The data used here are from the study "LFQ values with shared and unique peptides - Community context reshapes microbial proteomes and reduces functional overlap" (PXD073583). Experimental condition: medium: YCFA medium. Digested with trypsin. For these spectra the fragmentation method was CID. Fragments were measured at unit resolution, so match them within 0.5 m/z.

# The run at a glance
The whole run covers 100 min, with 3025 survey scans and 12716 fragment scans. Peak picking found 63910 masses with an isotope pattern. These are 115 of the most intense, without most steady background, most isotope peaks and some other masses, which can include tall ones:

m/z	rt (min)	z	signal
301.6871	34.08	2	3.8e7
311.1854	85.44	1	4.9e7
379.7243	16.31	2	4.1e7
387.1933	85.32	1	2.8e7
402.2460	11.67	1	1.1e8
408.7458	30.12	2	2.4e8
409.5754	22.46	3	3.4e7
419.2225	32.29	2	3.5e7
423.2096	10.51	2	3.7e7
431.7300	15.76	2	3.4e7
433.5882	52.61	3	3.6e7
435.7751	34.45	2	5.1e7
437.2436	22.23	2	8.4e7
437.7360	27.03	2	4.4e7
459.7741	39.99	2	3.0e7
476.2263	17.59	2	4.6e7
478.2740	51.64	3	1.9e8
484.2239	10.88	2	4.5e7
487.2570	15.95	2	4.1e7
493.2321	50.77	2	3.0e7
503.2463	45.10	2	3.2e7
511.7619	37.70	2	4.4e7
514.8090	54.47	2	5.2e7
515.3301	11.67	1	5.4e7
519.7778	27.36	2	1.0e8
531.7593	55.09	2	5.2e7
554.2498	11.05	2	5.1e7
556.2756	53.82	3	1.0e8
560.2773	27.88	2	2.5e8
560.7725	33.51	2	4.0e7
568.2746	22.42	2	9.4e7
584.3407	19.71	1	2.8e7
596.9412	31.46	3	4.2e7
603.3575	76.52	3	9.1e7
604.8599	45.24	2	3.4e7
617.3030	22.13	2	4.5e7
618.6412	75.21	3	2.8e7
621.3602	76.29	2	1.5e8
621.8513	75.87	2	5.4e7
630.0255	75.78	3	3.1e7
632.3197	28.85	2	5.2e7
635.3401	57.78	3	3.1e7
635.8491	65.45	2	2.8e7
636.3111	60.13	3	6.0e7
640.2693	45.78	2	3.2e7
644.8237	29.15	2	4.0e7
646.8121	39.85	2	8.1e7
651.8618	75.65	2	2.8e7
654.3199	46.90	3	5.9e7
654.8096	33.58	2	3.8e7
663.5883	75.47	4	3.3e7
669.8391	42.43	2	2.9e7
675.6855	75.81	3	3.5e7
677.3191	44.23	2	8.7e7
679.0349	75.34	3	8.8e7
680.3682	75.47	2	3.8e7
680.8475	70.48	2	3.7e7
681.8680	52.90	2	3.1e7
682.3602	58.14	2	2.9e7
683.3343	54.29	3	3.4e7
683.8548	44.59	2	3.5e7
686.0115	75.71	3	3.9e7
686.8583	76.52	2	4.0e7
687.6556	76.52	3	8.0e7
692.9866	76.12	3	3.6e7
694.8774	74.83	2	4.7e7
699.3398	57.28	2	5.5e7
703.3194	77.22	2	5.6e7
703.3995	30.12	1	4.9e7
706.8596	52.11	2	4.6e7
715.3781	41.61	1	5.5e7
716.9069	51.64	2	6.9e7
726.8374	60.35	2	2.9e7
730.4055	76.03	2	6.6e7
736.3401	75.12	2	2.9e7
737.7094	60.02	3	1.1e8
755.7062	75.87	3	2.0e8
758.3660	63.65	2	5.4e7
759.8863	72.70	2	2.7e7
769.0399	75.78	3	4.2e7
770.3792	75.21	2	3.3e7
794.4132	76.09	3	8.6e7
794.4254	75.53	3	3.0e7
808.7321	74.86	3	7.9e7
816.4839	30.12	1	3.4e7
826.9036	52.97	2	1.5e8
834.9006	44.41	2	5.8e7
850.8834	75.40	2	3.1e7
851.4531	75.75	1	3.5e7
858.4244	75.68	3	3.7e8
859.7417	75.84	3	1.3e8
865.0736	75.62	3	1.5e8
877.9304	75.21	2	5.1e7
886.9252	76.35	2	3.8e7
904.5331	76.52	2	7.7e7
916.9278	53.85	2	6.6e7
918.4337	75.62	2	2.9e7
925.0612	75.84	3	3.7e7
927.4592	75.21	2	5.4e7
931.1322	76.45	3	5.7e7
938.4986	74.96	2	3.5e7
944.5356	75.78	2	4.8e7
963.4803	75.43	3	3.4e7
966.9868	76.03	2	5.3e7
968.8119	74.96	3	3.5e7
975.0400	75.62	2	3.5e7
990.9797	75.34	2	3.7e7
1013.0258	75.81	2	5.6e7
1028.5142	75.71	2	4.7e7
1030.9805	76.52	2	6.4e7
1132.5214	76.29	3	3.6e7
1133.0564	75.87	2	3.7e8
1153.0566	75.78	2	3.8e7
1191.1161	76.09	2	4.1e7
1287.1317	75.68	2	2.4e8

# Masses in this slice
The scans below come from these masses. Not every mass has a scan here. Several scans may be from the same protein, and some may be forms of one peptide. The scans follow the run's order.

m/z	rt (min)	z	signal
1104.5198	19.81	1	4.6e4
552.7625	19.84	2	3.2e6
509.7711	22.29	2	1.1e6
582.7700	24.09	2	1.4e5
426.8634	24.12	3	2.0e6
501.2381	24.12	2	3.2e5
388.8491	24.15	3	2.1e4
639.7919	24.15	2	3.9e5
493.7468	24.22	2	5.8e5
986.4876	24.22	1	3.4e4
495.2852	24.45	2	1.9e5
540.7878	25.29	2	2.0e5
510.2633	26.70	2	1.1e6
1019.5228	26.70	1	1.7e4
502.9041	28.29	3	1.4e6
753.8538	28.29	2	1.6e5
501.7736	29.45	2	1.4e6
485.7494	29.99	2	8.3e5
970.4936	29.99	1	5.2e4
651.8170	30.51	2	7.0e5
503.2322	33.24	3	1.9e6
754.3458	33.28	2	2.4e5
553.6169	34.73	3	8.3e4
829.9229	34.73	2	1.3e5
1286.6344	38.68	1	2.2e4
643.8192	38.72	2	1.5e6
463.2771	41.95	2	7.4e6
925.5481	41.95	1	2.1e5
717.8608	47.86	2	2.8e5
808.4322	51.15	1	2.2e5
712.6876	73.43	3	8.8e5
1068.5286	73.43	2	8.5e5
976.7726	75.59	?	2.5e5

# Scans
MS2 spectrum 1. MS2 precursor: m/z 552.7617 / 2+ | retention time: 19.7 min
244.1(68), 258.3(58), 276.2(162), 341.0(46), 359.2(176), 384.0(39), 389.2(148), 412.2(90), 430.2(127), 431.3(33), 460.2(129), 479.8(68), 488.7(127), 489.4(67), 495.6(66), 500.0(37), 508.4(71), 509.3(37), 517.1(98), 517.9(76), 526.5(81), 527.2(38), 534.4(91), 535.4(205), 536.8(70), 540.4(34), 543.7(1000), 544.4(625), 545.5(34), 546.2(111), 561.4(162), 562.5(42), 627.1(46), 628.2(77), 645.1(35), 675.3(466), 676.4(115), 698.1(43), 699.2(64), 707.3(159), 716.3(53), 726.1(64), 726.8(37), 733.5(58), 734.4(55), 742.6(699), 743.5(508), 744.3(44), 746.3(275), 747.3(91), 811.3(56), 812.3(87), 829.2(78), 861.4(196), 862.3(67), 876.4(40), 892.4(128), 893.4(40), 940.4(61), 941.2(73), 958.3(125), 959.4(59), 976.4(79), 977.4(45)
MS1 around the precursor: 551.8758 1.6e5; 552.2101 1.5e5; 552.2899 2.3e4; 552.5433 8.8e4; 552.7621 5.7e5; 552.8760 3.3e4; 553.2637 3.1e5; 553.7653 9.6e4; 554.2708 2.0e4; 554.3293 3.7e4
Sequence: AGDDANTALEK
ID confidence: almost certain, 99%
Competing matches: none
From: NifU homolog involved in Fe-S cluster formation (SAMN02745229_00014, A0A1M5PK12, Butyrivibrio fibrisolvens)
Matched peaks: 543.7 (p-H2O++), 675.3 (y6), 746.3 (y7), 861.4 (y8), 359.2 (b4), 561.4 (y5), 276.2 (y2), 389.2 (y3), 460.2 (y4), 430.2 (b5), 488.7 (y9++), 958.3 (b10), 676.4 (y6 isotope), 517.1 (y10++), 747.3 (y7 isotope), 412.2 (b5-H2O), 812.3 (b9-NH3), 976.4 (y9), 829.2 (b9), 628.2 (b7-NH3), 244.1 (b3), 862.3 (y8 isotope), 699.2 (b8-NH3), 940.4 (b10-H2O), 811.3 (b9-H2O), 716.3 (b8), 341.0 (b4-H2O), 977.4 (y9 isotope), 562.5 (y5 isotope), 527.2 (b6-NH3), 645.1 (b7)

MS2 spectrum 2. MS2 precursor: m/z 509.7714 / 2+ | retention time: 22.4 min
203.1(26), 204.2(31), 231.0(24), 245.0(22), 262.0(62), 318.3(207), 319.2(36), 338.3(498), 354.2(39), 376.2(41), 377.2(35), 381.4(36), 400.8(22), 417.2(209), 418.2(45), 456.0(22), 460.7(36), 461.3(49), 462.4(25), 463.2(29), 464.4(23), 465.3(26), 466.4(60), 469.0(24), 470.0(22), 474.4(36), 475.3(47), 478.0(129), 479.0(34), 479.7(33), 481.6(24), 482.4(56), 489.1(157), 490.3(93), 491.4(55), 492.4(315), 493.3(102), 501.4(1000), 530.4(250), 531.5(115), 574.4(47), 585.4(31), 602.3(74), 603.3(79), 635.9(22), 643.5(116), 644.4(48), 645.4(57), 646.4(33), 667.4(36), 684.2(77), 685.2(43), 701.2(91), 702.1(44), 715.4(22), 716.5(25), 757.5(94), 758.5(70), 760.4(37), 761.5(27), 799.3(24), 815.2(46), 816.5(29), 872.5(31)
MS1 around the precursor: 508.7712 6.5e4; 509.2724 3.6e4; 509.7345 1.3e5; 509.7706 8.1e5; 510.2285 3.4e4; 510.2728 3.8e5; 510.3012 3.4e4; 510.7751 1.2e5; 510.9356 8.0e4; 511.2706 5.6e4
Sequence: M[Oxidation]NNIIVNGK
ID confidence: almost certain, 99%
Competing matches: none
From: non-reducing end alpha-L-arabinofuranosidase (SAMN02745229_01022, A0A1M5WEP8, Butyrivibrio fibrisolvens)
Matched peaks: 530.4 (y5), 417.2 (y4), 318.3 (y3), 489.1 (b4), 643.5 (y6), 531.5 (y5 isotope), 757.5 (y7), 701.2 (b6), 684.2 (b6-NH3), 602.3 (b5), 262.0 (b2), 644.4 (y6 isotope), 418.2 (y4 isotope), 702.1 (b6 isotope), 685.2 (b6-NH3 isotope), 376.2 (b3), 585.4 (b5-NH3), 204.2 (y2), 872.5 (b8), 245.0 (b2-NH3)

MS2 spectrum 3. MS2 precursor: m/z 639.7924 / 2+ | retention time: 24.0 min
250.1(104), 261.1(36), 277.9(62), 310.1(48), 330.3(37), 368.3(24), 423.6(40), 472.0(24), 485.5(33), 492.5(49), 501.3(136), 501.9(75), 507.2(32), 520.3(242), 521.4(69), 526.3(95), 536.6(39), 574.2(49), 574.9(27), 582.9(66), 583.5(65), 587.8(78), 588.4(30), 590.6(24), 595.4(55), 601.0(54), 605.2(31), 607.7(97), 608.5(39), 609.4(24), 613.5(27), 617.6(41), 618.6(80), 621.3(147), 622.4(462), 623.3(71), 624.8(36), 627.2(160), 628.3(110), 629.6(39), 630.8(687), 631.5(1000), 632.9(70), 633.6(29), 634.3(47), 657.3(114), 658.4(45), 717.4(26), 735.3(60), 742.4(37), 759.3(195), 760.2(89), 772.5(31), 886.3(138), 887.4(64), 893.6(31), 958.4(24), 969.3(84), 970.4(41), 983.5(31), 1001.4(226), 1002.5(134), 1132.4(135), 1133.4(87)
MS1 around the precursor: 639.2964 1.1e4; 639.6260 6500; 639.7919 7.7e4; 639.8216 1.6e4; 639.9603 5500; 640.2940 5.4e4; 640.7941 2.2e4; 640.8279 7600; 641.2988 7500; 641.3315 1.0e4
Sequence: NYDNDHPIYK
ID confidence: almost certain, 99%
Competing matches: none
From: non-reducing end alpha-L-arabinofuranosidase (SAMN02745229_01022, A0A1M5WEP8, Butyrivibrio fibrisolvens)
Matched peaks: 630.8 (p-H2O++), 520.3 (y4), 1001.4 (y8), 759.3 (b6), 886.3 (y7), 501.3 (y8++), 1132.4 (b9), 1002.5 (y8 isotope), 657.3 (y5), 250.1 (a2), 760.2 (b6 isotope), 1133.4 (b9 isotope), 969.3 (b8), 521.4 (y4 isotope), 582.9 (y9++), 887.4 (y7 isotope), 310.1 (y2), 658.4 (y5 isotope), 970.4 (b8 isotope), 261.1 (b2-NH3), 507.2 (b4), 983.5 (y8-H2O), 605.2 (b5-NH3)

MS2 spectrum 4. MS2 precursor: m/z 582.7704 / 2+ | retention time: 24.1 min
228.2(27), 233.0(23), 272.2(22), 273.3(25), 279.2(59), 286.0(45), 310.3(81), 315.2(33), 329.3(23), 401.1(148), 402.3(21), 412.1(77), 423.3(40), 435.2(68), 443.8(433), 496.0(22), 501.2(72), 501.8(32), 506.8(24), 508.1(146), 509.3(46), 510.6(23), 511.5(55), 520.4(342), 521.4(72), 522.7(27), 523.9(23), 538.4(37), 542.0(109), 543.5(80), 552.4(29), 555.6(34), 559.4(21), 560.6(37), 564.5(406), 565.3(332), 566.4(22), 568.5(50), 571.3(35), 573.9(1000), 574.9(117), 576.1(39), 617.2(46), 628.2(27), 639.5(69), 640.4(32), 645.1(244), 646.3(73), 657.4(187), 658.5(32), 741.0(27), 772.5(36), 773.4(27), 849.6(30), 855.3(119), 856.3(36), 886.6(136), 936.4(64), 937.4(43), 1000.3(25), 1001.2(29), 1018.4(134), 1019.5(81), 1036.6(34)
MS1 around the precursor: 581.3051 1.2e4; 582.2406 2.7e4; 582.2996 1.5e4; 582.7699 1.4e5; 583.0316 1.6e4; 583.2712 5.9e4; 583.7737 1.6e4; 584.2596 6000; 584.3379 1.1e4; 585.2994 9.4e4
Compared with scan 3, the neutral mass is about 114.04 Da lighter. The peaks in common include that scan's y2, y4, y5 and y7. Shifted by that mass, divided by the ion's charge: scan 3's b6 to 645.1 (b5 here), b8 to 855.3 (b7 here), b9 to 1018.4 (b8 here), y8++ to 443.8 (y7++ here).
Sequence: YDNDHPIYK
ID confidence: almost certain, 99%
Competing matches: none
From: non-reducing end alpha-L-arabinofuranosidase (SAMN02745229_01022, A0A1M5WEP8, Butyrivibrio fibrisolvens)
Matched peaks: 573.9 (p-H2O++), 443.8 (y7++), 520.4 (y4), 645.1 (b5), 657.4 (y5), 508.1 (b4), 886.6 (y7), 1018.4 (b8), 855.3 (b7), 1019.5 (b8 isotope), 310.3 (y2), 646.3 (b5 isotope), 521.4 (y4 isotope), 279.2 (b2), 509.3 (b4 isotope), 423.3 (y3), 772.5 (y6), 856.3 (b7 isotope), 658.5 (y5 isotope), 628.2 (b5-NH3)

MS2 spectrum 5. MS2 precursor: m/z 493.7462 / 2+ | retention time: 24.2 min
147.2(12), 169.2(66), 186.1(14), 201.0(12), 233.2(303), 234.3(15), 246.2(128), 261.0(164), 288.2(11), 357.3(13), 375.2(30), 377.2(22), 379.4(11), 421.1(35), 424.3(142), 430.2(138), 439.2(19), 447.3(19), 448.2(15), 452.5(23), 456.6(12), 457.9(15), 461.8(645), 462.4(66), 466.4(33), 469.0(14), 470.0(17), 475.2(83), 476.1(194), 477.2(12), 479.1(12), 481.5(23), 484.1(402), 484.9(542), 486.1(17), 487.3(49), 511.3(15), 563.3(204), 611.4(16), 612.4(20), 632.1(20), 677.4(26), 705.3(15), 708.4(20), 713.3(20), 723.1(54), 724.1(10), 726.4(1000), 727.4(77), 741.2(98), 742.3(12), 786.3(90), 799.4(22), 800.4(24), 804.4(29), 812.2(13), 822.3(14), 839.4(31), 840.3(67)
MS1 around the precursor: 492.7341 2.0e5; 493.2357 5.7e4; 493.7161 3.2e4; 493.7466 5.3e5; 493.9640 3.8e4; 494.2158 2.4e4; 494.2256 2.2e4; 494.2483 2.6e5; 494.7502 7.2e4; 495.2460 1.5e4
Sequence: M[Oxidation]IYSTEVK
ID confidence: almost certain, 98%
Competing matches: none
From: NifU homolog involved in Fe-S cluster formation (SAMN02745229_00014, A0A1M5PK12, Butyrivibrio fibrisolvens)
Matched peaks: 726.4 (y6), 484.9 (p-H2O++), 233.2 (a2), 563.3 (y5), 476.1 (y4), 261.0 (b2), 424.3 (b3), 246.2 (y2), 741.2 (b6), 727.4 (y6 isotope), 840.3 (b7), 839.4 (y7), 375.2 (y3), 742.3 (b6 isotope), 477.2 (y4 isotope)

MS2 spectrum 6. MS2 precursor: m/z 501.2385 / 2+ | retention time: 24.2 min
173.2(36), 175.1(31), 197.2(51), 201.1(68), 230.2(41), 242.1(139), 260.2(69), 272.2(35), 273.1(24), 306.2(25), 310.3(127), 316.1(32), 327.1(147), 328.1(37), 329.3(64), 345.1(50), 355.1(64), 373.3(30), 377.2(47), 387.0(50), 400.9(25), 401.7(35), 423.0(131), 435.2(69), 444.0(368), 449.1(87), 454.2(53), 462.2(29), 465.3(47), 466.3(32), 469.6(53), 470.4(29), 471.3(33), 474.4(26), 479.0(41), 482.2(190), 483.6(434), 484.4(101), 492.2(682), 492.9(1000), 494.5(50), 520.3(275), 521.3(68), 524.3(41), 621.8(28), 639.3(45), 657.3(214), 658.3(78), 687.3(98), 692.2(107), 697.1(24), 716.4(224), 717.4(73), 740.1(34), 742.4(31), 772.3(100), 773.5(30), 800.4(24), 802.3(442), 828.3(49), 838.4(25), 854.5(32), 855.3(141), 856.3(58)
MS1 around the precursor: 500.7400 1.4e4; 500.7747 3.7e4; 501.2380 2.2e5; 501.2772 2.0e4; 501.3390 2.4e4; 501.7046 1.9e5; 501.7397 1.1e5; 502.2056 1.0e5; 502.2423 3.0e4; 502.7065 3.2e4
Compared with scan 4, this peptide measures about 163.06 Da lighter. The two peak together, so the shorter may have broken off the longer in the ion source. Shared peaks include scan 4's y2, y3, y4, y5, y6 and y7++. Moved by the same mass: that scan's b4 to 345.1 (b3 here), b5 to 482.2 (b4 here), b7 to 692.2 (b6 here), b8 to 855.3 (b7 here).
Sequence: DNDHPIYK
ID confidence: almost certain, 99%
Competing matches: none
From: non-reducing end alpha-L-arabinofuranosidase (SAMN02745229_01022, A0A1M5WEP8, Butyrivibrio fibrisolvens)
Matched peaks: 492.2 (p-H2O++), 444.0 (y7++), 520.3 (y4), 657.3 (y5), 482.2 (b4), 327.1 (b3-H2O), 855.3 (b7), 423.0 (y3), 310.3 (y2), 692.2 (b6), 772.3 (y6), 658.3 (y5 isotope), 521.3 (y4 isotope), 856.3 (b7 isotope), 454.2 (a4), 345.1 (b3), 639.3 (y5-H2O), 230.2 (b2), 773.5 (y6 isotope)

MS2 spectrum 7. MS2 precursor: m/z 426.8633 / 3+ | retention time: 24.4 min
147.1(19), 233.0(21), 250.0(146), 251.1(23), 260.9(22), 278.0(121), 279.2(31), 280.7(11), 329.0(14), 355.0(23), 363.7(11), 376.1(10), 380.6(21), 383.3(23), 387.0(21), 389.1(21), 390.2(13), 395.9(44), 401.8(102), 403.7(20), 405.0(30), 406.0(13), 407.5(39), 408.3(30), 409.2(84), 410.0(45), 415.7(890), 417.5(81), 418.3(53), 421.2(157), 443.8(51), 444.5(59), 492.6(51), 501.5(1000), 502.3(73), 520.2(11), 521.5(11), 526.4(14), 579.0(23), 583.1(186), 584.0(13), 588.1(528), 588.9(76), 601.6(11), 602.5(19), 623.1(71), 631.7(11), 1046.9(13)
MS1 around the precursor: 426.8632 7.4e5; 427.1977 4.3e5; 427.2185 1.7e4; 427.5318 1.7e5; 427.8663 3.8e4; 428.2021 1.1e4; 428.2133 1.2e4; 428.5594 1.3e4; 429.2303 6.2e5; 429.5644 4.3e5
Sequence: NYDNDHPIYK
ID confidence: almost certain, 99%
Competing matches: none
From: non-reducing end alpha-L-arabinofuranosidase (SAMN02745229_01022, A0A1M5WEP8, Butyrivibrio fibrisolvens)
Matched peaks: 501.5 (y8++), 583.1 (y9++), 421.2 (p-H2O+++), 250.0 (a2), 278.0 (b2), 443.8 (y7++), 389.1 (y9+++), 387.0 (y6++)

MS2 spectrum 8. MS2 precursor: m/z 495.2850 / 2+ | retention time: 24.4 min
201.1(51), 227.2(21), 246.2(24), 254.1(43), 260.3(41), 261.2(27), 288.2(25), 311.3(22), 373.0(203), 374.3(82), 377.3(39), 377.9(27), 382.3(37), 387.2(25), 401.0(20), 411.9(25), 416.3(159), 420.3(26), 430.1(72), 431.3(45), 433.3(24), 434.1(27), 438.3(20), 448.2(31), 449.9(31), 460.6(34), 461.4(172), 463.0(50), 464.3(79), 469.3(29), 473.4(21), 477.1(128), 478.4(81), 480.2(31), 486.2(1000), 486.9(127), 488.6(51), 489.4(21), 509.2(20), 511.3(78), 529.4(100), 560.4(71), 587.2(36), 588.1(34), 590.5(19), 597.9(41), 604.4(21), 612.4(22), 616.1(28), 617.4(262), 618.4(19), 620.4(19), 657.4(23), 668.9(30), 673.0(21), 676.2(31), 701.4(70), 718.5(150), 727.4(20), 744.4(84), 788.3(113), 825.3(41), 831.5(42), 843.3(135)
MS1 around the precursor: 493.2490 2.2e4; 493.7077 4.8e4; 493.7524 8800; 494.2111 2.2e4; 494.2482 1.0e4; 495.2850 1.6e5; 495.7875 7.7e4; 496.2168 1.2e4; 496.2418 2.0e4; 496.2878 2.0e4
Sequence: GTLTGVSQVK
ID confidence: almost certain, 99%
Competing matches: none
From: Arabinoxylan arabinofuranohydrolase (SAMN02745229_01657, A0A1M5YP39, Butyrivibrio fibrisolvens)
Matched peaks: 486.2 (p-H2O++), 617.4 (y6), 461.4 (y4), 416.3 (y8++), 718.5 (y7), 529.4 (b6), 744.4 (b8), 374.3 (y3), 511.3 (b6-H2O), 560.4 (y5), 701.4 (y7-NH3), 254.1 (b3-H2O), 831.5 (y8), 246.2 (y2), 727.4 (b8-NH3), 618.4 (y6 isotope)

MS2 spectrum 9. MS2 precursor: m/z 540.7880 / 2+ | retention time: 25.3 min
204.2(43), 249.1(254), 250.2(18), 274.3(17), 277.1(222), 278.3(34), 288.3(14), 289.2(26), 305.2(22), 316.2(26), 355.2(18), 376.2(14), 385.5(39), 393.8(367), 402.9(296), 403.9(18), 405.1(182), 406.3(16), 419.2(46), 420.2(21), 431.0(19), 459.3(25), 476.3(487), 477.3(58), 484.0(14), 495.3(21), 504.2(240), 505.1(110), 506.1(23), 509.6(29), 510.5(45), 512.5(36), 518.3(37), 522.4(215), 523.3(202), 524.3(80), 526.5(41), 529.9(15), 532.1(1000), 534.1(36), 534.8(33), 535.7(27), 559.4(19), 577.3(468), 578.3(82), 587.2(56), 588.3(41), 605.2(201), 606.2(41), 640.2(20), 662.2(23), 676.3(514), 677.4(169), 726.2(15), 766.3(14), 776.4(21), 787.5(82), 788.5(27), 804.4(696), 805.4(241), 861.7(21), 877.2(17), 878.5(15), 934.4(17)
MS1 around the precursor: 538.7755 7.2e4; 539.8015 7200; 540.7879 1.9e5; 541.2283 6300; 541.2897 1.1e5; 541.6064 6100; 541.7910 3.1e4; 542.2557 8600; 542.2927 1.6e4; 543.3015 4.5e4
Sequence: YLQVTGNTGK
ID confidence: almost certain, 99%
Competing matches: none
From: Arabinoxylan arabinofuranohydrolase (SAMN02745229_01657, A0A1M5YP39, Butyrivibrio fibrisolvens)
Matched peaks: 532.1 (p-H2O++), 804.4 (y8), 676.3 (y7), 476.3 (y5), 577.3 (y6), 393.8 (y8-H2O++), 402.9 (y8++), 249.1 (a2), 805.4 (y8 isotope), 504.2 (b4), 277.1 (b2), 605.2 (b5), 405.1 (b3), 677.4 (y7 isotope), 505.1 (b4 isotope), 787.5 (y8-NH3), 578.3 (y6 isotope), 477.3 (y5 isotope), 587.2 (b5-H2O), 419.2 (y4), 204.2 (y2), 606.2 (b5 isotope), 788.5 (y8-NH3 isotope), 289.2 (y6++), 662.2 (b6), 305.2 (y3), 776.4 (b7), 406.3 (b3 isotope)

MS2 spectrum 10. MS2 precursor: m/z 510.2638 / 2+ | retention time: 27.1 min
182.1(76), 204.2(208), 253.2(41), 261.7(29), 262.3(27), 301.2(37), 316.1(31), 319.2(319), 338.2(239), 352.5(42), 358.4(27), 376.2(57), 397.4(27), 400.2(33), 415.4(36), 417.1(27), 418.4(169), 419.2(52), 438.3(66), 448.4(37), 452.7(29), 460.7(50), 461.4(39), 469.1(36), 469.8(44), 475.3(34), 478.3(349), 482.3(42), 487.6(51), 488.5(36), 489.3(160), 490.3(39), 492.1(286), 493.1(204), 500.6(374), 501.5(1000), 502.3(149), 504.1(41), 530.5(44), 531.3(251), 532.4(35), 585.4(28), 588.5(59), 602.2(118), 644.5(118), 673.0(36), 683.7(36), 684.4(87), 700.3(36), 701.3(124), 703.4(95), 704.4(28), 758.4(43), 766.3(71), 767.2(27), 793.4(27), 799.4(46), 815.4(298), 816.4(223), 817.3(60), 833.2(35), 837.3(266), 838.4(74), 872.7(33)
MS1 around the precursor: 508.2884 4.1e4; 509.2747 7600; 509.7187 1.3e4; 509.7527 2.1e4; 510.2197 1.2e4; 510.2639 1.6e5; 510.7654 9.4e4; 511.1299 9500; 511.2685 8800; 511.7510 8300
Against scan 2, the neutral mass is about 0.98 Da heavier. Recurring here: that scan's b2, b3, b4, b5, b6 and y2.
Sequence: M[Oxidation]NNIIVN[Deamidated]GK
ID confidence: almost certain, 99%
Competing matches: none
From: non-reducing end alpha-L-arabinofuranosidase (SAMN02745229_01022, A0A1M5WEP8, Butyrivibrio fibrisolvens)
Matched peaks: 501.5 (p-H2O++), 319.2 (y3), 531.3 (y5), 204.2 (y2), 418.4 (y4), 489.3 (b4), 701.3 (b6), 602.2 (b5), 644.5 (y6), 684.4 (b6-NH3), 376.2 (b3), 419.2 (y4 isotope), 799.4 (b7-NH3), 490.3 (b4 isotope), 301.2 (y3-H2O), 532.4 (y5 isotope), 262.3 (b2)

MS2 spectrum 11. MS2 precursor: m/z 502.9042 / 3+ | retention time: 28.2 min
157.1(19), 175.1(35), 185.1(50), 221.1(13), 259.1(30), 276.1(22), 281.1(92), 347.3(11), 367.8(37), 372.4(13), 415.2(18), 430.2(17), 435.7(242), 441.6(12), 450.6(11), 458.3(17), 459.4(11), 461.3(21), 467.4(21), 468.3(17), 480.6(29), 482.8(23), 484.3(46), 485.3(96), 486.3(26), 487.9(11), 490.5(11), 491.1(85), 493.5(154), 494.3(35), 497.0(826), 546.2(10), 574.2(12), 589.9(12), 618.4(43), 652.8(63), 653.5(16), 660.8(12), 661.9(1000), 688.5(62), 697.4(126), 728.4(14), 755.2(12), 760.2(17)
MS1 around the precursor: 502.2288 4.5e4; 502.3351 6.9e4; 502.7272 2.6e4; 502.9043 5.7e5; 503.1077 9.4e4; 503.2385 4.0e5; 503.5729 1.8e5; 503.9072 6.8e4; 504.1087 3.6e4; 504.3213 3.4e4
Sequence: IASGSNGADYHWTK
ID confidence: highly likely, 90%
Competing matches: none
From: non-reducing end alpha-L-arabinofuranosidase (SAMN02745229_01022, A0A1M5WEP8, Butyrivibrio fibrisolvens)
Matched peaks: 661.9 (y12++), 497.0 (p-H2O+++), 435.7 (y12-H2O+++), 697.4 (y13++), 652.8 (y12-H2O++), 185.1 (b2), 618.4 (y11++), 367.8 (y5++)

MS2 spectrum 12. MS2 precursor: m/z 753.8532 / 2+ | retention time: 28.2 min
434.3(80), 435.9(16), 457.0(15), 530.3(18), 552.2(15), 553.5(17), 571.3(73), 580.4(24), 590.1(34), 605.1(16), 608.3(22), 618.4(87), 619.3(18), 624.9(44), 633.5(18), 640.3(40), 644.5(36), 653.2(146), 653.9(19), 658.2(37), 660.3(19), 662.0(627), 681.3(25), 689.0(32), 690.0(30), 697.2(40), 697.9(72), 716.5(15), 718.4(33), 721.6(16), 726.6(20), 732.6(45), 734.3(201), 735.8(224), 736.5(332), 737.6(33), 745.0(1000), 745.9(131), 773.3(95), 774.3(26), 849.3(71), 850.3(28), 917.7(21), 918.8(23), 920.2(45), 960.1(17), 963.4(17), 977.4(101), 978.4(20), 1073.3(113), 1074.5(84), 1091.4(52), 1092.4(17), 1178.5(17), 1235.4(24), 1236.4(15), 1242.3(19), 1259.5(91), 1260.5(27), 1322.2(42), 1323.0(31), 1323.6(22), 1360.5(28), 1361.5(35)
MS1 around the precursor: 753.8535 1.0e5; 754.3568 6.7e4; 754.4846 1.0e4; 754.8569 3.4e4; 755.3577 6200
Same neutral mass as scan 11, at another charge and at about the same time. Recurring here: that scan's y11++, y12++ and y13++.
Sequence: IASGSNGADYHWTK
ID confidence: almost certain, 99%
Competing matches: none
From: non-reducing end alpha-L-arabinofuranosidase (SAMN02745229_01022, A0A1M5WEP8, Butyrivibrio fibrisolvens)
Matched peaks: 745.0 (p-H2O++), 662.0 (y12++), 734.3 (y5), 653.2 (y12-H2O++ or y12-NH3++), 1073.3 (b11), 977.4 (y8), 773.3 (b9), 1259.5 (b12), 618.4 (y11++), 1074.5 (b11 isotope), 434.3 (y3), 571.3 (y4), 849.3 (y6), 1091.4 (y9), 640.3 (b8-H2O), 697.2 (y13++), 658.2 (b8), 850.3 (y6 isotope), 1360.5 (b13), 1260.5 (b12 isotope), 774.3 (b9 isotope), 1235.4 (y11), 978.4 (y8 isotope), 1092.4 (y9 isotope), 1236.4 (y11 isotope)

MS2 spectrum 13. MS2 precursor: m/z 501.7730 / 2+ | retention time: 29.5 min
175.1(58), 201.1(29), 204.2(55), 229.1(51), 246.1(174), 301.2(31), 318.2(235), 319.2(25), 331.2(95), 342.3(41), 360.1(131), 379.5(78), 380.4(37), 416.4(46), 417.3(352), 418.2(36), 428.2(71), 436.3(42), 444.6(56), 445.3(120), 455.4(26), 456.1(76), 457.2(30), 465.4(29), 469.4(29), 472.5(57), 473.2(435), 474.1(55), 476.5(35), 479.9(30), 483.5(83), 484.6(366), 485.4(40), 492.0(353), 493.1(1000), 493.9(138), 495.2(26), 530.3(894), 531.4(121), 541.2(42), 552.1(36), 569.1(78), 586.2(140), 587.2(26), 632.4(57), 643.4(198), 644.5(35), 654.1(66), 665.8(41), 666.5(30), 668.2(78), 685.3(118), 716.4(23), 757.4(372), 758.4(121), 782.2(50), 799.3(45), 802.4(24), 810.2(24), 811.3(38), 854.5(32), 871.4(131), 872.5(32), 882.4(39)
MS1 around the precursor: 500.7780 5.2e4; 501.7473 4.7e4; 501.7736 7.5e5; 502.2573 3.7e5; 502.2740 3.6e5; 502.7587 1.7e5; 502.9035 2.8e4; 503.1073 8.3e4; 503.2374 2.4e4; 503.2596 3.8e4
Against scan 2, the neutral mass is about 16.00 Da lighter. The peaks in common include scan 2's y2, y3, y4, y5, y6 and y7. Moved by the same mass: scan 2's b2 to 246.1, b3 to 360.1, b4 to 473.2, b5 to 586.2, b6 to 685.3.
Sequence: MNNIIVNGK
ID confidence: almost certain, 99%
Competing matches: none
From: non-reducing end alpha-L-arabinofuranosidase (SAMN02745229_01022, A0A1M5WEP8, Butyrivibrio fibrisolvens)
Matched peaks: 493.1 (p-H2O++), 530.3 (y5), 473.2 (b4), 757.4 (y7), 417.3 (y4), 318.2 (y3), 643.4 (y6), 246.1 (b2), 586.2 (b5), 360.1 (b3), 871.4 (y8), 531.4 (y5 isotope), 758.4 (y7 isotope), 685.3 (b6), 456.1 (b4-NH3), 204.2 (y2), 474.1 (b4 isotope), 418.2 (y4 isotope), 644.5 (y6 isotope), 854.5 (y8-NH3), 872.5 (y8 isotope), 301.2 (y3-NH3), 457.2 (b4-NH3 isotope), 587.2 (b5 isotope)

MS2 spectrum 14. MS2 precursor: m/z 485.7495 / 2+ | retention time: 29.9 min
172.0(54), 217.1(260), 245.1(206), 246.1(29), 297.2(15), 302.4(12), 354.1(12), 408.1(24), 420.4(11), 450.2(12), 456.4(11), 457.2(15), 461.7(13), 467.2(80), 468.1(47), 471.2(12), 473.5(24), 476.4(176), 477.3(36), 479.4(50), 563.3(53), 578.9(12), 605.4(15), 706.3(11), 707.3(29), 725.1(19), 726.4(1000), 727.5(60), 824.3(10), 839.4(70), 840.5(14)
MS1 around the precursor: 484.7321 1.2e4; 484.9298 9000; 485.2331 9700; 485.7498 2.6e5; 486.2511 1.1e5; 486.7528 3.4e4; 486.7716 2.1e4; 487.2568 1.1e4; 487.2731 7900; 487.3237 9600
Compared with scan 5, this peptide measures about 15.99 Da lighter. Recurring here: scan 5's y5, y6 and y7. Shifted by that mass: scan 5's b2 to 245.1, b3 to 408.1.
Sequence: MIYSTEVK
ID confidence: almost certain, 98%
Competing matches: none
From: NifU homolog involved in Fe-S cluster formation (SAMN02745229_00014, A0A1M5PK12, Butyrivibrio fibrisolvens)
Matched peaks: 726.4 (y6), 217.1 (a2), 245.1 (b2), 467.2 (a4), 839.4 (y7), 727.5 (y6 isotope), 563.3 (y5), 707.3 (b6-H2O), 408.1 (b3), 840.5 (y7 isotope)

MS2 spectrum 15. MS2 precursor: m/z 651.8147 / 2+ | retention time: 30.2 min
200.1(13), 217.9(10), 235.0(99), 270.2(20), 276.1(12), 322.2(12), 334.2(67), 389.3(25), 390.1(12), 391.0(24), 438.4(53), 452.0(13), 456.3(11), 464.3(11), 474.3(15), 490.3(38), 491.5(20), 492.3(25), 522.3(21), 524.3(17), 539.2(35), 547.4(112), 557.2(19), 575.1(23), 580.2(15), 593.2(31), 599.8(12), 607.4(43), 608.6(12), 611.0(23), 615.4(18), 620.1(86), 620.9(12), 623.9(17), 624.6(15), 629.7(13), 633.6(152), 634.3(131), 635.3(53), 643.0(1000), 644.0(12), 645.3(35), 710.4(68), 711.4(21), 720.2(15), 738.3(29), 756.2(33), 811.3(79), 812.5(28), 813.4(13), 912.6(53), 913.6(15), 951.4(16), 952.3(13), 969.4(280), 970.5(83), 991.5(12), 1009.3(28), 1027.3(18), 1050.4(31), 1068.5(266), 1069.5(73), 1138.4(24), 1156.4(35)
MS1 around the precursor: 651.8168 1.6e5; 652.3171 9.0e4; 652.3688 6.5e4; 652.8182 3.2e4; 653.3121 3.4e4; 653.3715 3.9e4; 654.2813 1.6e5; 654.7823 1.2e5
Sequence: SM[Oxidation]VGTTYGTLEK
ID confidence: almost certain, 99%
Competing matches: none
From: NifU homolog involved in Fe-S cluster formation (SAMN02745229_00014, A0A1M5PK12, Butyrivibrio fibrisolvens)
Matched peaks: 643.0 (p-H2O++), 969.4 (y9), 1068.5 (y10), 547.4 (y5), 235.0 (b2), 970.5 (y9 isotope), 811.3 (y7), 1069.5 (y10 isotope), 710.4 (y6), 334.2 (b3), 912.6 (y8), 490.3 (y4), 1156.4 (b11), 756.2 (b7), 1050.4 (y10-H2O), 593.2 (b6), 738.3 (b7-H2O), 812.5 (y7 isotope), 389.3 (y3), 492.3 (b5), 391.0 (b4), 1138.4 (b11-H2O), 575.1 (b6-H2O), 711.4 (y6 isotope), 913.6 (y8 isotope)

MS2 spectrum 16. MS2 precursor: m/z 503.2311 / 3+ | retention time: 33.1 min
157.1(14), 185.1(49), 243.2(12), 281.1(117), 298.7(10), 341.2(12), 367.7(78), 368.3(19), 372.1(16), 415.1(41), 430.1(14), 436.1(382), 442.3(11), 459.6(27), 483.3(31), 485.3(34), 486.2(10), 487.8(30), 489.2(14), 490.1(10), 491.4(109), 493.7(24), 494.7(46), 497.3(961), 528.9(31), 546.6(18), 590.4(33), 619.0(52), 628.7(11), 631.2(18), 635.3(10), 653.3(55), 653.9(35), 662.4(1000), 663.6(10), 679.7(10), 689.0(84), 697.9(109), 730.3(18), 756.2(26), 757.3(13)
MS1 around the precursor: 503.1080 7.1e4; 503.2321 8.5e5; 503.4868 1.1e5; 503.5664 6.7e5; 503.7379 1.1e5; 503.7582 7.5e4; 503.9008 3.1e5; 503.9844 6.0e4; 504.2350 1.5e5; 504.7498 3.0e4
Relative to scan 11, the neutral mass is about 0.98 Da heavier. Recurring here: scan 11's b2, y5++ and y12++.
Sequence: IASGSN[Deamidated]GADYHWTK
ID confidence: highly likely, 95%
Competing matches: none
From: non-reducing end alpha-L-arabinofuranosidase (SAMN02745229_01022, A0A1M5WEP8, Butyrivibrio fibrisolvens)
Matched peaks: 662.4 (y12++), 497.3 (p-H2O+++), 436.1 (y12-H2O+++), 697.9 (y13++), 689.0 (y13-H2O++), 367.7 (y5++), 653.3 (y12-H2O++), 619.0 (y11++), 185.1 (b2), 590.4 (y10++), 528.9 (b11-H2O++), 756.2 (b9-H2O), 757.3 (b9-H2O isotope)

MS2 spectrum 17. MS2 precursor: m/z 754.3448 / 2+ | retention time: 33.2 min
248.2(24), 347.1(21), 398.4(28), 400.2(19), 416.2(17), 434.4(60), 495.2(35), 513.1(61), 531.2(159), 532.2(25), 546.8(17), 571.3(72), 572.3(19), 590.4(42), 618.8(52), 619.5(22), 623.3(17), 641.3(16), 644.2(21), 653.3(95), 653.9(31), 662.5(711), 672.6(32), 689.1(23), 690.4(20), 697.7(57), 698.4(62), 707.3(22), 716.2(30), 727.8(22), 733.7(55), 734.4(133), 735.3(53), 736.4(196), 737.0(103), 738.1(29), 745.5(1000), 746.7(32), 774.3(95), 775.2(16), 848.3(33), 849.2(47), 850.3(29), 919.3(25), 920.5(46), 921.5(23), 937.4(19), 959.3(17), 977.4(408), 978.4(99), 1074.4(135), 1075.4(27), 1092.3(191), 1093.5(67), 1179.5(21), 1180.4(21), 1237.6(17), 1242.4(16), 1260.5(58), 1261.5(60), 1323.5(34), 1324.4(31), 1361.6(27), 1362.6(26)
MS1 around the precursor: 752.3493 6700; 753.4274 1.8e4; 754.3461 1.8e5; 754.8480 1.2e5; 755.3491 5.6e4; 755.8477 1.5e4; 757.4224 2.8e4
Same neutral mass as scan 16, at another charge and at about the same time. Shared peaks include scan 16's y10++, y11++ and y12++.
Sequence: IASGSN[Deamidated]GADYHWTK
ID confidence: almost certain, 99%
Competing matches: none
From: non-reducing end alpha-L-arabinofuranosidase (SAMN02745229_01022, A0A1M5WEP8, Butyrivibrio fibrisolvens)
Matched peaks: 745.5 (p-H2O++), 662.5 (y12++), 977.4 (y8), 1092.3 (y9), 531.2 (b6), 1074.4 (b11), 734.4 (y5), 978.4 (y8 isotope), 774.3 (b9), 653.3 (y12-H2O++), 1093.5 (y9 isotope), 513.1 (b6-H2O), 434.4 (y3), 1260.5 (b12), 735.3 (y5 isotope), 618.8 (y11++), 849.2 (y6), 590.4 (y10++), 1323.5 (y12), 1324.4 (y12 isotope), 850.3 (y6 isotope), 1361.6 (b13), 1362.6 (b13 isotope), 532.2 (b6 isotope), 919.3 (b10-H2O), 248.2 (y2), 1179.5 (y10), 937.4 (b10), 641.3 (b8-H2O), 775.2 (b9 isotope)

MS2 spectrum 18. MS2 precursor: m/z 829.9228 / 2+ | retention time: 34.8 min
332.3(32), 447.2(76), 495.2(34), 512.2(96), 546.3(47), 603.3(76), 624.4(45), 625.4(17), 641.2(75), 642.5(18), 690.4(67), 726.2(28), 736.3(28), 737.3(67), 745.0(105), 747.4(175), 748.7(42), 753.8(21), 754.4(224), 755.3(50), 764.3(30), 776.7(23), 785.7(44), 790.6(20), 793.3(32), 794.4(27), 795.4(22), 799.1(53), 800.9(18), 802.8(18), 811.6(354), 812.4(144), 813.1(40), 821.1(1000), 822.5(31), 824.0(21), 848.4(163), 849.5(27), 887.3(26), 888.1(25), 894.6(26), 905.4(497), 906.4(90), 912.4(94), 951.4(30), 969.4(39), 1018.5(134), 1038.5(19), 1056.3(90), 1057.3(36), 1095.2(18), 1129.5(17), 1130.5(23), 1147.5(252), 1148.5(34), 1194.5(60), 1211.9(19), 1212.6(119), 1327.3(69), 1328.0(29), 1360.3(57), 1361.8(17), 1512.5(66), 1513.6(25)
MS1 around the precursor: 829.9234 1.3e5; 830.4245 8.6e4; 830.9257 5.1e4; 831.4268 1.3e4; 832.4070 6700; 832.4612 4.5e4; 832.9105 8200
Sequence: AVQNVEIGTGSGVDGQK
ID confidence: almost certain, 99%
Competing matches: none
From: Arabinoxylan arabinofuranohydrolase (SAMN02745229_01657, A0A1M5YP39, Butyrivibrio fibrisolvens)
Matched peaks: 821.1 (p-H2O++), 905.4 (y10), 811.6 (b8), 1147.5 (y12), 754.4 (b7), 747.4 (y8), 848.4 (y9), 1018.5 (y11), 1212.6 (b13), 745.0 (y15++), 512.2 (b5), 912.4 (b9), 1056.3 (b11), 906.4 (y10 isotope), 447.2 (y4), 603.3 (y6), 641.2 (b6), 690.4 (y7), 737.3 (b7-NH3), 1194.5 (b13-H2O), 755.3 (b7 isotope), 546.3 (y5), 624.4 (b6-NH3), 969.4 (b10), 1057.3 (b11 isotope), 1148.5 (y12 isotope), 495.2 (b5-NH3), 793.3 (b8-H2O), 332.3 (y3), 951.4 (b10-H2O), 736.3 (b7-H2O), 726.2 (a7), 849.5 (y9 isotope), 887.3 (y10-H2O), 894.6 (b9-H2O), 1130.5 (y12-NH3), 1038.5 (b11-H2O), 625.4 (b6-NH3 isotope), 1129.5 (y12-H2O)

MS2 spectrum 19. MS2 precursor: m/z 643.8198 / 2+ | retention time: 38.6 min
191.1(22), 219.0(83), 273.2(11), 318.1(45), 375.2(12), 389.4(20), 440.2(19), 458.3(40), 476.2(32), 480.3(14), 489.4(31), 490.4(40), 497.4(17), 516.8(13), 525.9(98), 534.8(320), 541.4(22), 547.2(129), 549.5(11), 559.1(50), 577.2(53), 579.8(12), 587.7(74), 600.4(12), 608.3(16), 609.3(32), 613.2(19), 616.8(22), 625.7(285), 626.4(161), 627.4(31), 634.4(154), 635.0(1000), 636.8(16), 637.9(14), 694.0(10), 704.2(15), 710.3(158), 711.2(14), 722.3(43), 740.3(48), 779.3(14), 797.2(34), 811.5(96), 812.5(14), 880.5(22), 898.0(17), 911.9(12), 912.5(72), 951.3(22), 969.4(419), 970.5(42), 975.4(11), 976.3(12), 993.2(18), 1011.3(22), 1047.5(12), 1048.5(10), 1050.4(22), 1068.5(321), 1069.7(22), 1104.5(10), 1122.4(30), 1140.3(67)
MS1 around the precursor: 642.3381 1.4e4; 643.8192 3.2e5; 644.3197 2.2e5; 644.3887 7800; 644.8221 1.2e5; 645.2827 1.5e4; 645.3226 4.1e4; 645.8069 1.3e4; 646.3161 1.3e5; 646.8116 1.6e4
Compared with scan 15, this peptide measures about 15.99 Da lighter. The peaks in common include that scan's y5, y6, y7, y8, y9 and y10. Shifted by that mass: that scan's b2 to 219.0, b3 to 318.1, b5 to 476.2, b6 to 577.2, b7 to 740.3.
Sequence: SMVGTTYGTLEK
ID confidence: almost certain, 99%
Competing matches: none
From: NifU homolog involved in Fe-S cluster formation (SAMN02745229_00014, A0A1M5PK12, Butyrivibrio fibrisolvens)
Matched peaks: 635.0 (p-H2O++), 969.4 (y9), 1068.5 (y10), 534.8 (y10++), 710.3 (y6), 547.2 (y5), 525.9 (y10-H2O++), 811.5 (y7), 219.0 (b2), 912.5 (y8), 577.2 (b6), 740.3 (b7), 318.1 (b3), 722.3 (b7-H2O), 970.5 (y9 isotope), 458.3 (b5-H2O), 797.2 (b8), 476.2 (b5), 191.1 (a2), 1050.4 (y10-H2O), 1069.7 (y10 isotope), 1011.3 (b10), 880.5 (b9-H2O), 812.5 (y7 isotope), 711.2 (y6 isotope)

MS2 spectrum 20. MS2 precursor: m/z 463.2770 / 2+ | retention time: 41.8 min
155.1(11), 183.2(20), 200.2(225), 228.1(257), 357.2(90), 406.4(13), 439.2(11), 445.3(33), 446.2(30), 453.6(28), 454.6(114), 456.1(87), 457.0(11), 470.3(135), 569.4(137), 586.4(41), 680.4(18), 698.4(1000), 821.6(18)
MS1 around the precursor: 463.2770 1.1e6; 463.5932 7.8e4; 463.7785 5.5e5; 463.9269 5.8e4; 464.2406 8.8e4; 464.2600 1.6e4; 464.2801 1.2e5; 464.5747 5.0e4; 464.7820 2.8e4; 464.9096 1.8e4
Sequence: NIEVPVVR
ID confidence: almost certain, 99%
Competing matches: none
From: non-reducing end alpha-L-arabinofuranosidase (SAMN02745229_01022, A0A1M5WEP8, Butyrivibrio fibrisolvens)
Matched peaks: 698.4 (y6), 228.1 (b2), 200.2 (a2), 569.4 (y5), 470.3 (y4), 454.6 (p-H2O++), 357.2 (b3), 456.1 (b4), 680.4 (y6-H2O), 457.0 (b4 isotope)

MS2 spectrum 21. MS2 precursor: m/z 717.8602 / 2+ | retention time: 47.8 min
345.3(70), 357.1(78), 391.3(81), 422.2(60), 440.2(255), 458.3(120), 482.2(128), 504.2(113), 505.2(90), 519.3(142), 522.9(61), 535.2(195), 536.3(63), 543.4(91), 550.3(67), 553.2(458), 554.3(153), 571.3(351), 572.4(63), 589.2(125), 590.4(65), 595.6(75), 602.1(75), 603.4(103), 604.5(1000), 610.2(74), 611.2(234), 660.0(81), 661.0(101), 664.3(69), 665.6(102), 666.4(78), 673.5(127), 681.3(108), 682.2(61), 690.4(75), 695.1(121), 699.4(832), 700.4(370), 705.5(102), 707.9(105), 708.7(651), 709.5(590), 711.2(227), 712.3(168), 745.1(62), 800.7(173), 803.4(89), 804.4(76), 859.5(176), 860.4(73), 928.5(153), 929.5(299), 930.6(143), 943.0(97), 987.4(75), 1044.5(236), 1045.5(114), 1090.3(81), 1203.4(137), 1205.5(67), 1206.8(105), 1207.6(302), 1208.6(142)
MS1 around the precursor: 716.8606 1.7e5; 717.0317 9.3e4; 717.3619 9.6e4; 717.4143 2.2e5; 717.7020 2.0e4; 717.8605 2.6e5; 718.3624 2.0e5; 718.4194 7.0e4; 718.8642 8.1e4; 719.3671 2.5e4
Sequence: NIYGQFTEHLGR
ID confidence: almost certain, 99%
Competing matches: none
From: non-reducing end alpha-L-arabinofuranosidase (SAMN02745229_01022, A0A1M5WEP8, Butyrivibrio fibrisolvens)
Matched peaks: 604.5 (y10++), 708.7 (p-H2O++), 1207.6 (y10), 1044.5 (y9), 611.2 (y5), 859.5 (y7), 712.3 (y6), 1208.6 (y10 isotope), 1203.4 (b10), 482.2 (y4), 1045.5 (y9 isotope), 661.0 (y11++), 987.4 (y8), 860.4 (y7 isotope), 345.3 (y3), 522.9 (y9++)

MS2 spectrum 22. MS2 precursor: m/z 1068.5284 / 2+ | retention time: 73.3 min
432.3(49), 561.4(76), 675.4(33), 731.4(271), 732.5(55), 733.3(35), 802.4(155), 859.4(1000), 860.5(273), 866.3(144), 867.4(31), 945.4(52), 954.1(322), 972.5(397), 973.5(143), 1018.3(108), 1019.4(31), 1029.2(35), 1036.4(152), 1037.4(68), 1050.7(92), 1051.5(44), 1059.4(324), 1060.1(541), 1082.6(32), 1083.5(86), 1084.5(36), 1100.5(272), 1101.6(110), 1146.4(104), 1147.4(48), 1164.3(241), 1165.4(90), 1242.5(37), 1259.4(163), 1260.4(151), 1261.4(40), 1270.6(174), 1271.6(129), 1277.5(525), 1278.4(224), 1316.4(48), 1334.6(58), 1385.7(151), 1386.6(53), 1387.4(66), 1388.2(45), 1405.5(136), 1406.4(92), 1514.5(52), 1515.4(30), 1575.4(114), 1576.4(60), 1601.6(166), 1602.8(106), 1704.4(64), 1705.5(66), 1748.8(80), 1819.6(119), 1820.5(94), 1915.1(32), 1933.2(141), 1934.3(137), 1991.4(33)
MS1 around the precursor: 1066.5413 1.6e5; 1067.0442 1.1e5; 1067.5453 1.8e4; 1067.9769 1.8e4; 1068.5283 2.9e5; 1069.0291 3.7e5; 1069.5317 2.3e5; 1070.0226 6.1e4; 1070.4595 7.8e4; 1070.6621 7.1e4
Sequence: TQSAFSEDGLQIGAGLEDLGK
ID confidence: almost certain, 99%
Competing matches: none
From: NifU homolog involved in Fe-S cluster formation (SAMN02745229_00014, A0A1M5PK12, Butyrivibrio fibrisolvens)
Matched peaks: 859.4 (y9), 1277.5 (b12), 972.5 (y10), 1059.4 (p-H2O++), 954.1 (y19++), 860.5 (y9 isotope), 1100.5 (y11), 731.4 (y7), 1164.3 (b11), 1278.4 (b12 isotope), 1270.6 (y13), 1601.6 (y16), 1259.4 (b12-H2O), 802.4 (y8), 1036.4 (b10), 1260.4 (b12-H2O isotope), 1385.7 (y14), 866.3 (b8), 973.5 (y10 isotope), 1405.5 (b14), 1271.6 (y13 isotope), 1819.6 (b18 or y18), 1101.6 (y11 isotope), 1018.3 (b10-H2O), 1602.8 (y16 isotope), 1146.4 (b11-H2O), 1406.4 (b14 isotope), 1165.4 (b11 isotope), 1083.5 (y11-NH3), 1748.8 (y17), 561.4 (y5), 1037.4 (b10 isotope), 1387.4 (b14-H2O), 1334.6 (b13), 732.5 (y7 isotope), 1386.6 (y14 isotope), 1514.5 (y15), 432.3 (y4), 1316.4 (b13-H2O), 1084.5 (y11-NH3 isotope), 1082.6 (y11-H2O), 867.4 (b8 isotope), 1515.4 (y15 isotope)

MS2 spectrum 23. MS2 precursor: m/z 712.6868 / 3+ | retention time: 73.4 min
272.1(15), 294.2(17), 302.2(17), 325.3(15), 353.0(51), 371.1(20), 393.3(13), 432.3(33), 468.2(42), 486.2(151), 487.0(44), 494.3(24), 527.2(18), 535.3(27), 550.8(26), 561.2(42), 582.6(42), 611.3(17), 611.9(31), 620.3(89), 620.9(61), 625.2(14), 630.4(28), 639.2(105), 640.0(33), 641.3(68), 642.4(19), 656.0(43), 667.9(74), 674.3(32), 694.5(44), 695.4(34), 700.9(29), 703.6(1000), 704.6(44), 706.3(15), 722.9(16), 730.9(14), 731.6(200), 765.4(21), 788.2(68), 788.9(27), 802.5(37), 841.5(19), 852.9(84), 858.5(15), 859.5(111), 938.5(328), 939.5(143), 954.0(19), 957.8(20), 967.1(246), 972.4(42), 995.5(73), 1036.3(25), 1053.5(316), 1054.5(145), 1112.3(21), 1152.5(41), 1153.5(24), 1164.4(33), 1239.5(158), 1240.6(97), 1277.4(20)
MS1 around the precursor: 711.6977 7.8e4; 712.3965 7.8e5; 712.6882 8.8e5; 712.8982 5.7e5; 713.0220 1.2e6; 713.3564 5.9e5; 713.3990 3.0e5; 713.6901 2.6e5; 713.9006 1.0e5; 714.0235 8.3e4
Same neutral mass as scan 22, at another charge and at about the same time. The peaks in common include that scan's b10, b11, b12, y4, y5, y8, y9 and y10.
Sequence: TQSAFSEDGLQIGAGLEDLGK
ID confidence: highly likely, 90%
Competing matches: none
From: NifU homolog involved in Fe-S cluster formation (SAMN02745229_00014, A0A1M5PK12, Butyrivibrio fibrisolvens)
Matched peaks: 703.6 (b14++), 967.1 (b19++), 731.6 (y7 or b15++), 859.5 (y9), 639.2 (b12++), 852.9 (b17++), 667.9 (b13++), 995.5 (b20++), 694.5 (b14-H2O++), 561.2 (y5), 972.4 (y10), 802.5 (y8), 432.3 (y4), 1164.4 (b11), 674.3 (y6), 630.4 (b12-H2O++), 535.3 (b5), 550.8 (y11++), 1036.3 (b10), 371.1 (b4-NH3), 1277.4 (b12)

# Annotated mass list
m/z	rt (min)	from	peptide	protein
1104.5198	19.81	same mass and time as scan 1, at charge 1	AGDDANTALEK	NifU homolog involved in Fe-S cluster formation (A0A1M5PK12)
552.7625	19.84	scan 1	AGDDANTALEK	NifU homolog involved in Fe-S cluster formation (A0A1M5PK12)
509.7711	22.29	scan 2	M[Oxidation]NNIIVNGK	non-reducing end alpha-L-arabinofuranosidase (A0A1M5WEP8)
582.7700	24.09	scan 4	YDNDHPIYK	non-reducing end alpha-L-arabinofuranosidase (A0A1M5WEP8)
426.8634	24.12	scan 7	NYDNDHPIYK	non-reducing end alpha-L-arabinofuranosidase (A0A1M5WEP8)
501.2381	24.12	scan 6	DNDHPIYK	non-reducing end alpha-L-arabinofuranosidase (A0A1M5WEP8)
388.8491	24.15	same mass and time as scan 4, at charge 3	YDNDHPIYK	non-reducing end alpha-L-arabinofuranosidase (A0A1M5WEP8)
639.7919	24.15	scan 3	NYDNDHPIYK	non-reducing end alpha-L-arabinofuranosidase (A0A1M5WEP8)
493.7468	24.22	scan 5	M[Oxidation]IYSTEVK	NifU homolog involved in Fe-S cluster formation (A0A1M5PK12)
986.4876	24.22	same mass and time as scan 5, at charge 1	M[Oxidation]IYSTEVK	NifU homolog involved in Fe-S cluster formation (A0A1M5PK12)
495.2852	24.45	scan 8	GTLTGVSQVK	Arabinoxylan arabinofuranohydrolase (A0A1M5YP39)
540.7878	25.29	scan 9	YLQVTGNTGK	Arabinoxylan arabinofuranohydrolase (A0A1M5YP39)
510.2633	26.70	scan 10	M[Oxidation]NNIIVN[Deamidated]GK	non-reducing end alpha-L-arabinofuranosidase (A0A1M5WEP8)
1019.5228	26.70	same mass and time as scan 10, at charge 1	M[Oxidation]NNIIVN[Deamidated]GK	non-reducing end alpha-L-arabinofuranosidase (A0A1M5WEP8)
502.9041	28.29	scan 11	IASGSNGADYHWTK	non-reducing end alpha-L-arabinofuranosidase (A0A1M5WEP8)
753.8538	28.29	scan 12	IASGSNGADYHWTK	non-reducing end alpha-L-arabinofuranosidase (A0A1M5WEP8)
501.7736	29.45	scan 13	MNNIIVNGK	non-reducing end alpha-L-arabinofuranosidase (A0A1M5WEP8)
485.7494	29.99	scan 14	MIYSTEVK	NifU homolog involved in Fe-S cluster formation (A0A1M5PK12)
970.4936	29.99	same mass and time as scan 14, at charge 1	MIYSTEVK	NifU homolog involved in Fe-S cluster formation (A0A1M5PK12)
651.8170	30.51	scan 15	SM[Oxidation]VGTTYGTLEK	NifU homolog involved in Fe-S cluster formation (A0A1M5PK12)
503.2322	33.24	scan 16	IASGSN[Deamidated]GADYHWTK	non-reducing end alpha-L-arabinofuranosidase (A0A1M5WEP8)
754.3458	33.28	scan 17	IASGSN[Deamidated]GADYHWTK	non-reducing end alpha-L-arabinofuranosidase (A0A1M5WEP8)
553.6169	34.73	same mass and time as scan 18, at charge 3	AVQNVEIGTGSGVDGQK	Arabinoxylan arabinofuranohydrolase (A0A1M5YP39)
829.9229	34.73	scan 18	AVQNVEIGTGSGVDGQK	Arabinoxylan arabinofuranohydrolase (A0A1M5YP39)
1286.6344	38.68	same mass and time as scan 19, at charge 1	SMVGTTYGTLEK	NifU homolog involved in Fe-S cluster formation (A0A1M5PK12)
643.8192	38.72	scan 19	SMVGTTYGTLEK	NifU homolog involved in Fe-S cluster formation (A0A1M5PK12)
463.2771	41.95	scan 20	NIEVPVVR	non-reducing end alpha-L-arabinofuranosidase (A0A1M5WEP8)
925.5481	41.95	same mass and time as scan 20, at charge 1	NIEVPVVR	non-reducing end alpha-L-arabinofuranosidase (A0A1M5WEP8)
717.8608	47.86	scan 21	NIYGQFTEHLGR	non-reducing end alpha-L-arabinofuranosidase (A0A1M5WEP8)
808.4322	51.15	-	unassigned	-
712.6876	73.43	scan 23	TQSAFSEDGLQIGAGLEDLGK	NifU homolog involved in Fe-S cluster formation (A0A1M5PK12)
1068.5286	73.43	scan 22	TQSAFSEDGLQIGAGLEDLGK	NifU homolog involved in Fe-S cluster formation (A0A1M5PK12)
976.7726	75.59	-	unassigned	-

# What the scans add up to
- Scans 1, 5, 14, 15, 19, 22 and 23: 4 peptides of NifU homolog involved in Fe-S cluster formation (SAMN02745229_00014, A0A1M5PK12, Butyrivibrio fibrisolvens). These scans cover residues 1-8, 125-145, 149-160 and 200-210 of its 230 residues.
- Scans 2, 3, 4, 6, 7, 10, 11, 12, 13, 16, 17, 20 and 21: 7 peptides of non-reducing end alpha-L-arabinofuranosidase (SAMN02745229_01022, A0A1M5WEP8, Butyrivibrio fibrisolvens). These scans cover residues 1-9, 18-29, 59-66 and 199-222 of its 495 residues.
- Scans 8, 9 and 18: 3 peptides of Arabinoxylan arabinofuranohydrolase (SAMN02745229_01657, A0A1M5YP39, Butyrivibrio fibrisolvens). These scans cover residues 366-375 and 537-563 of its 807 residues.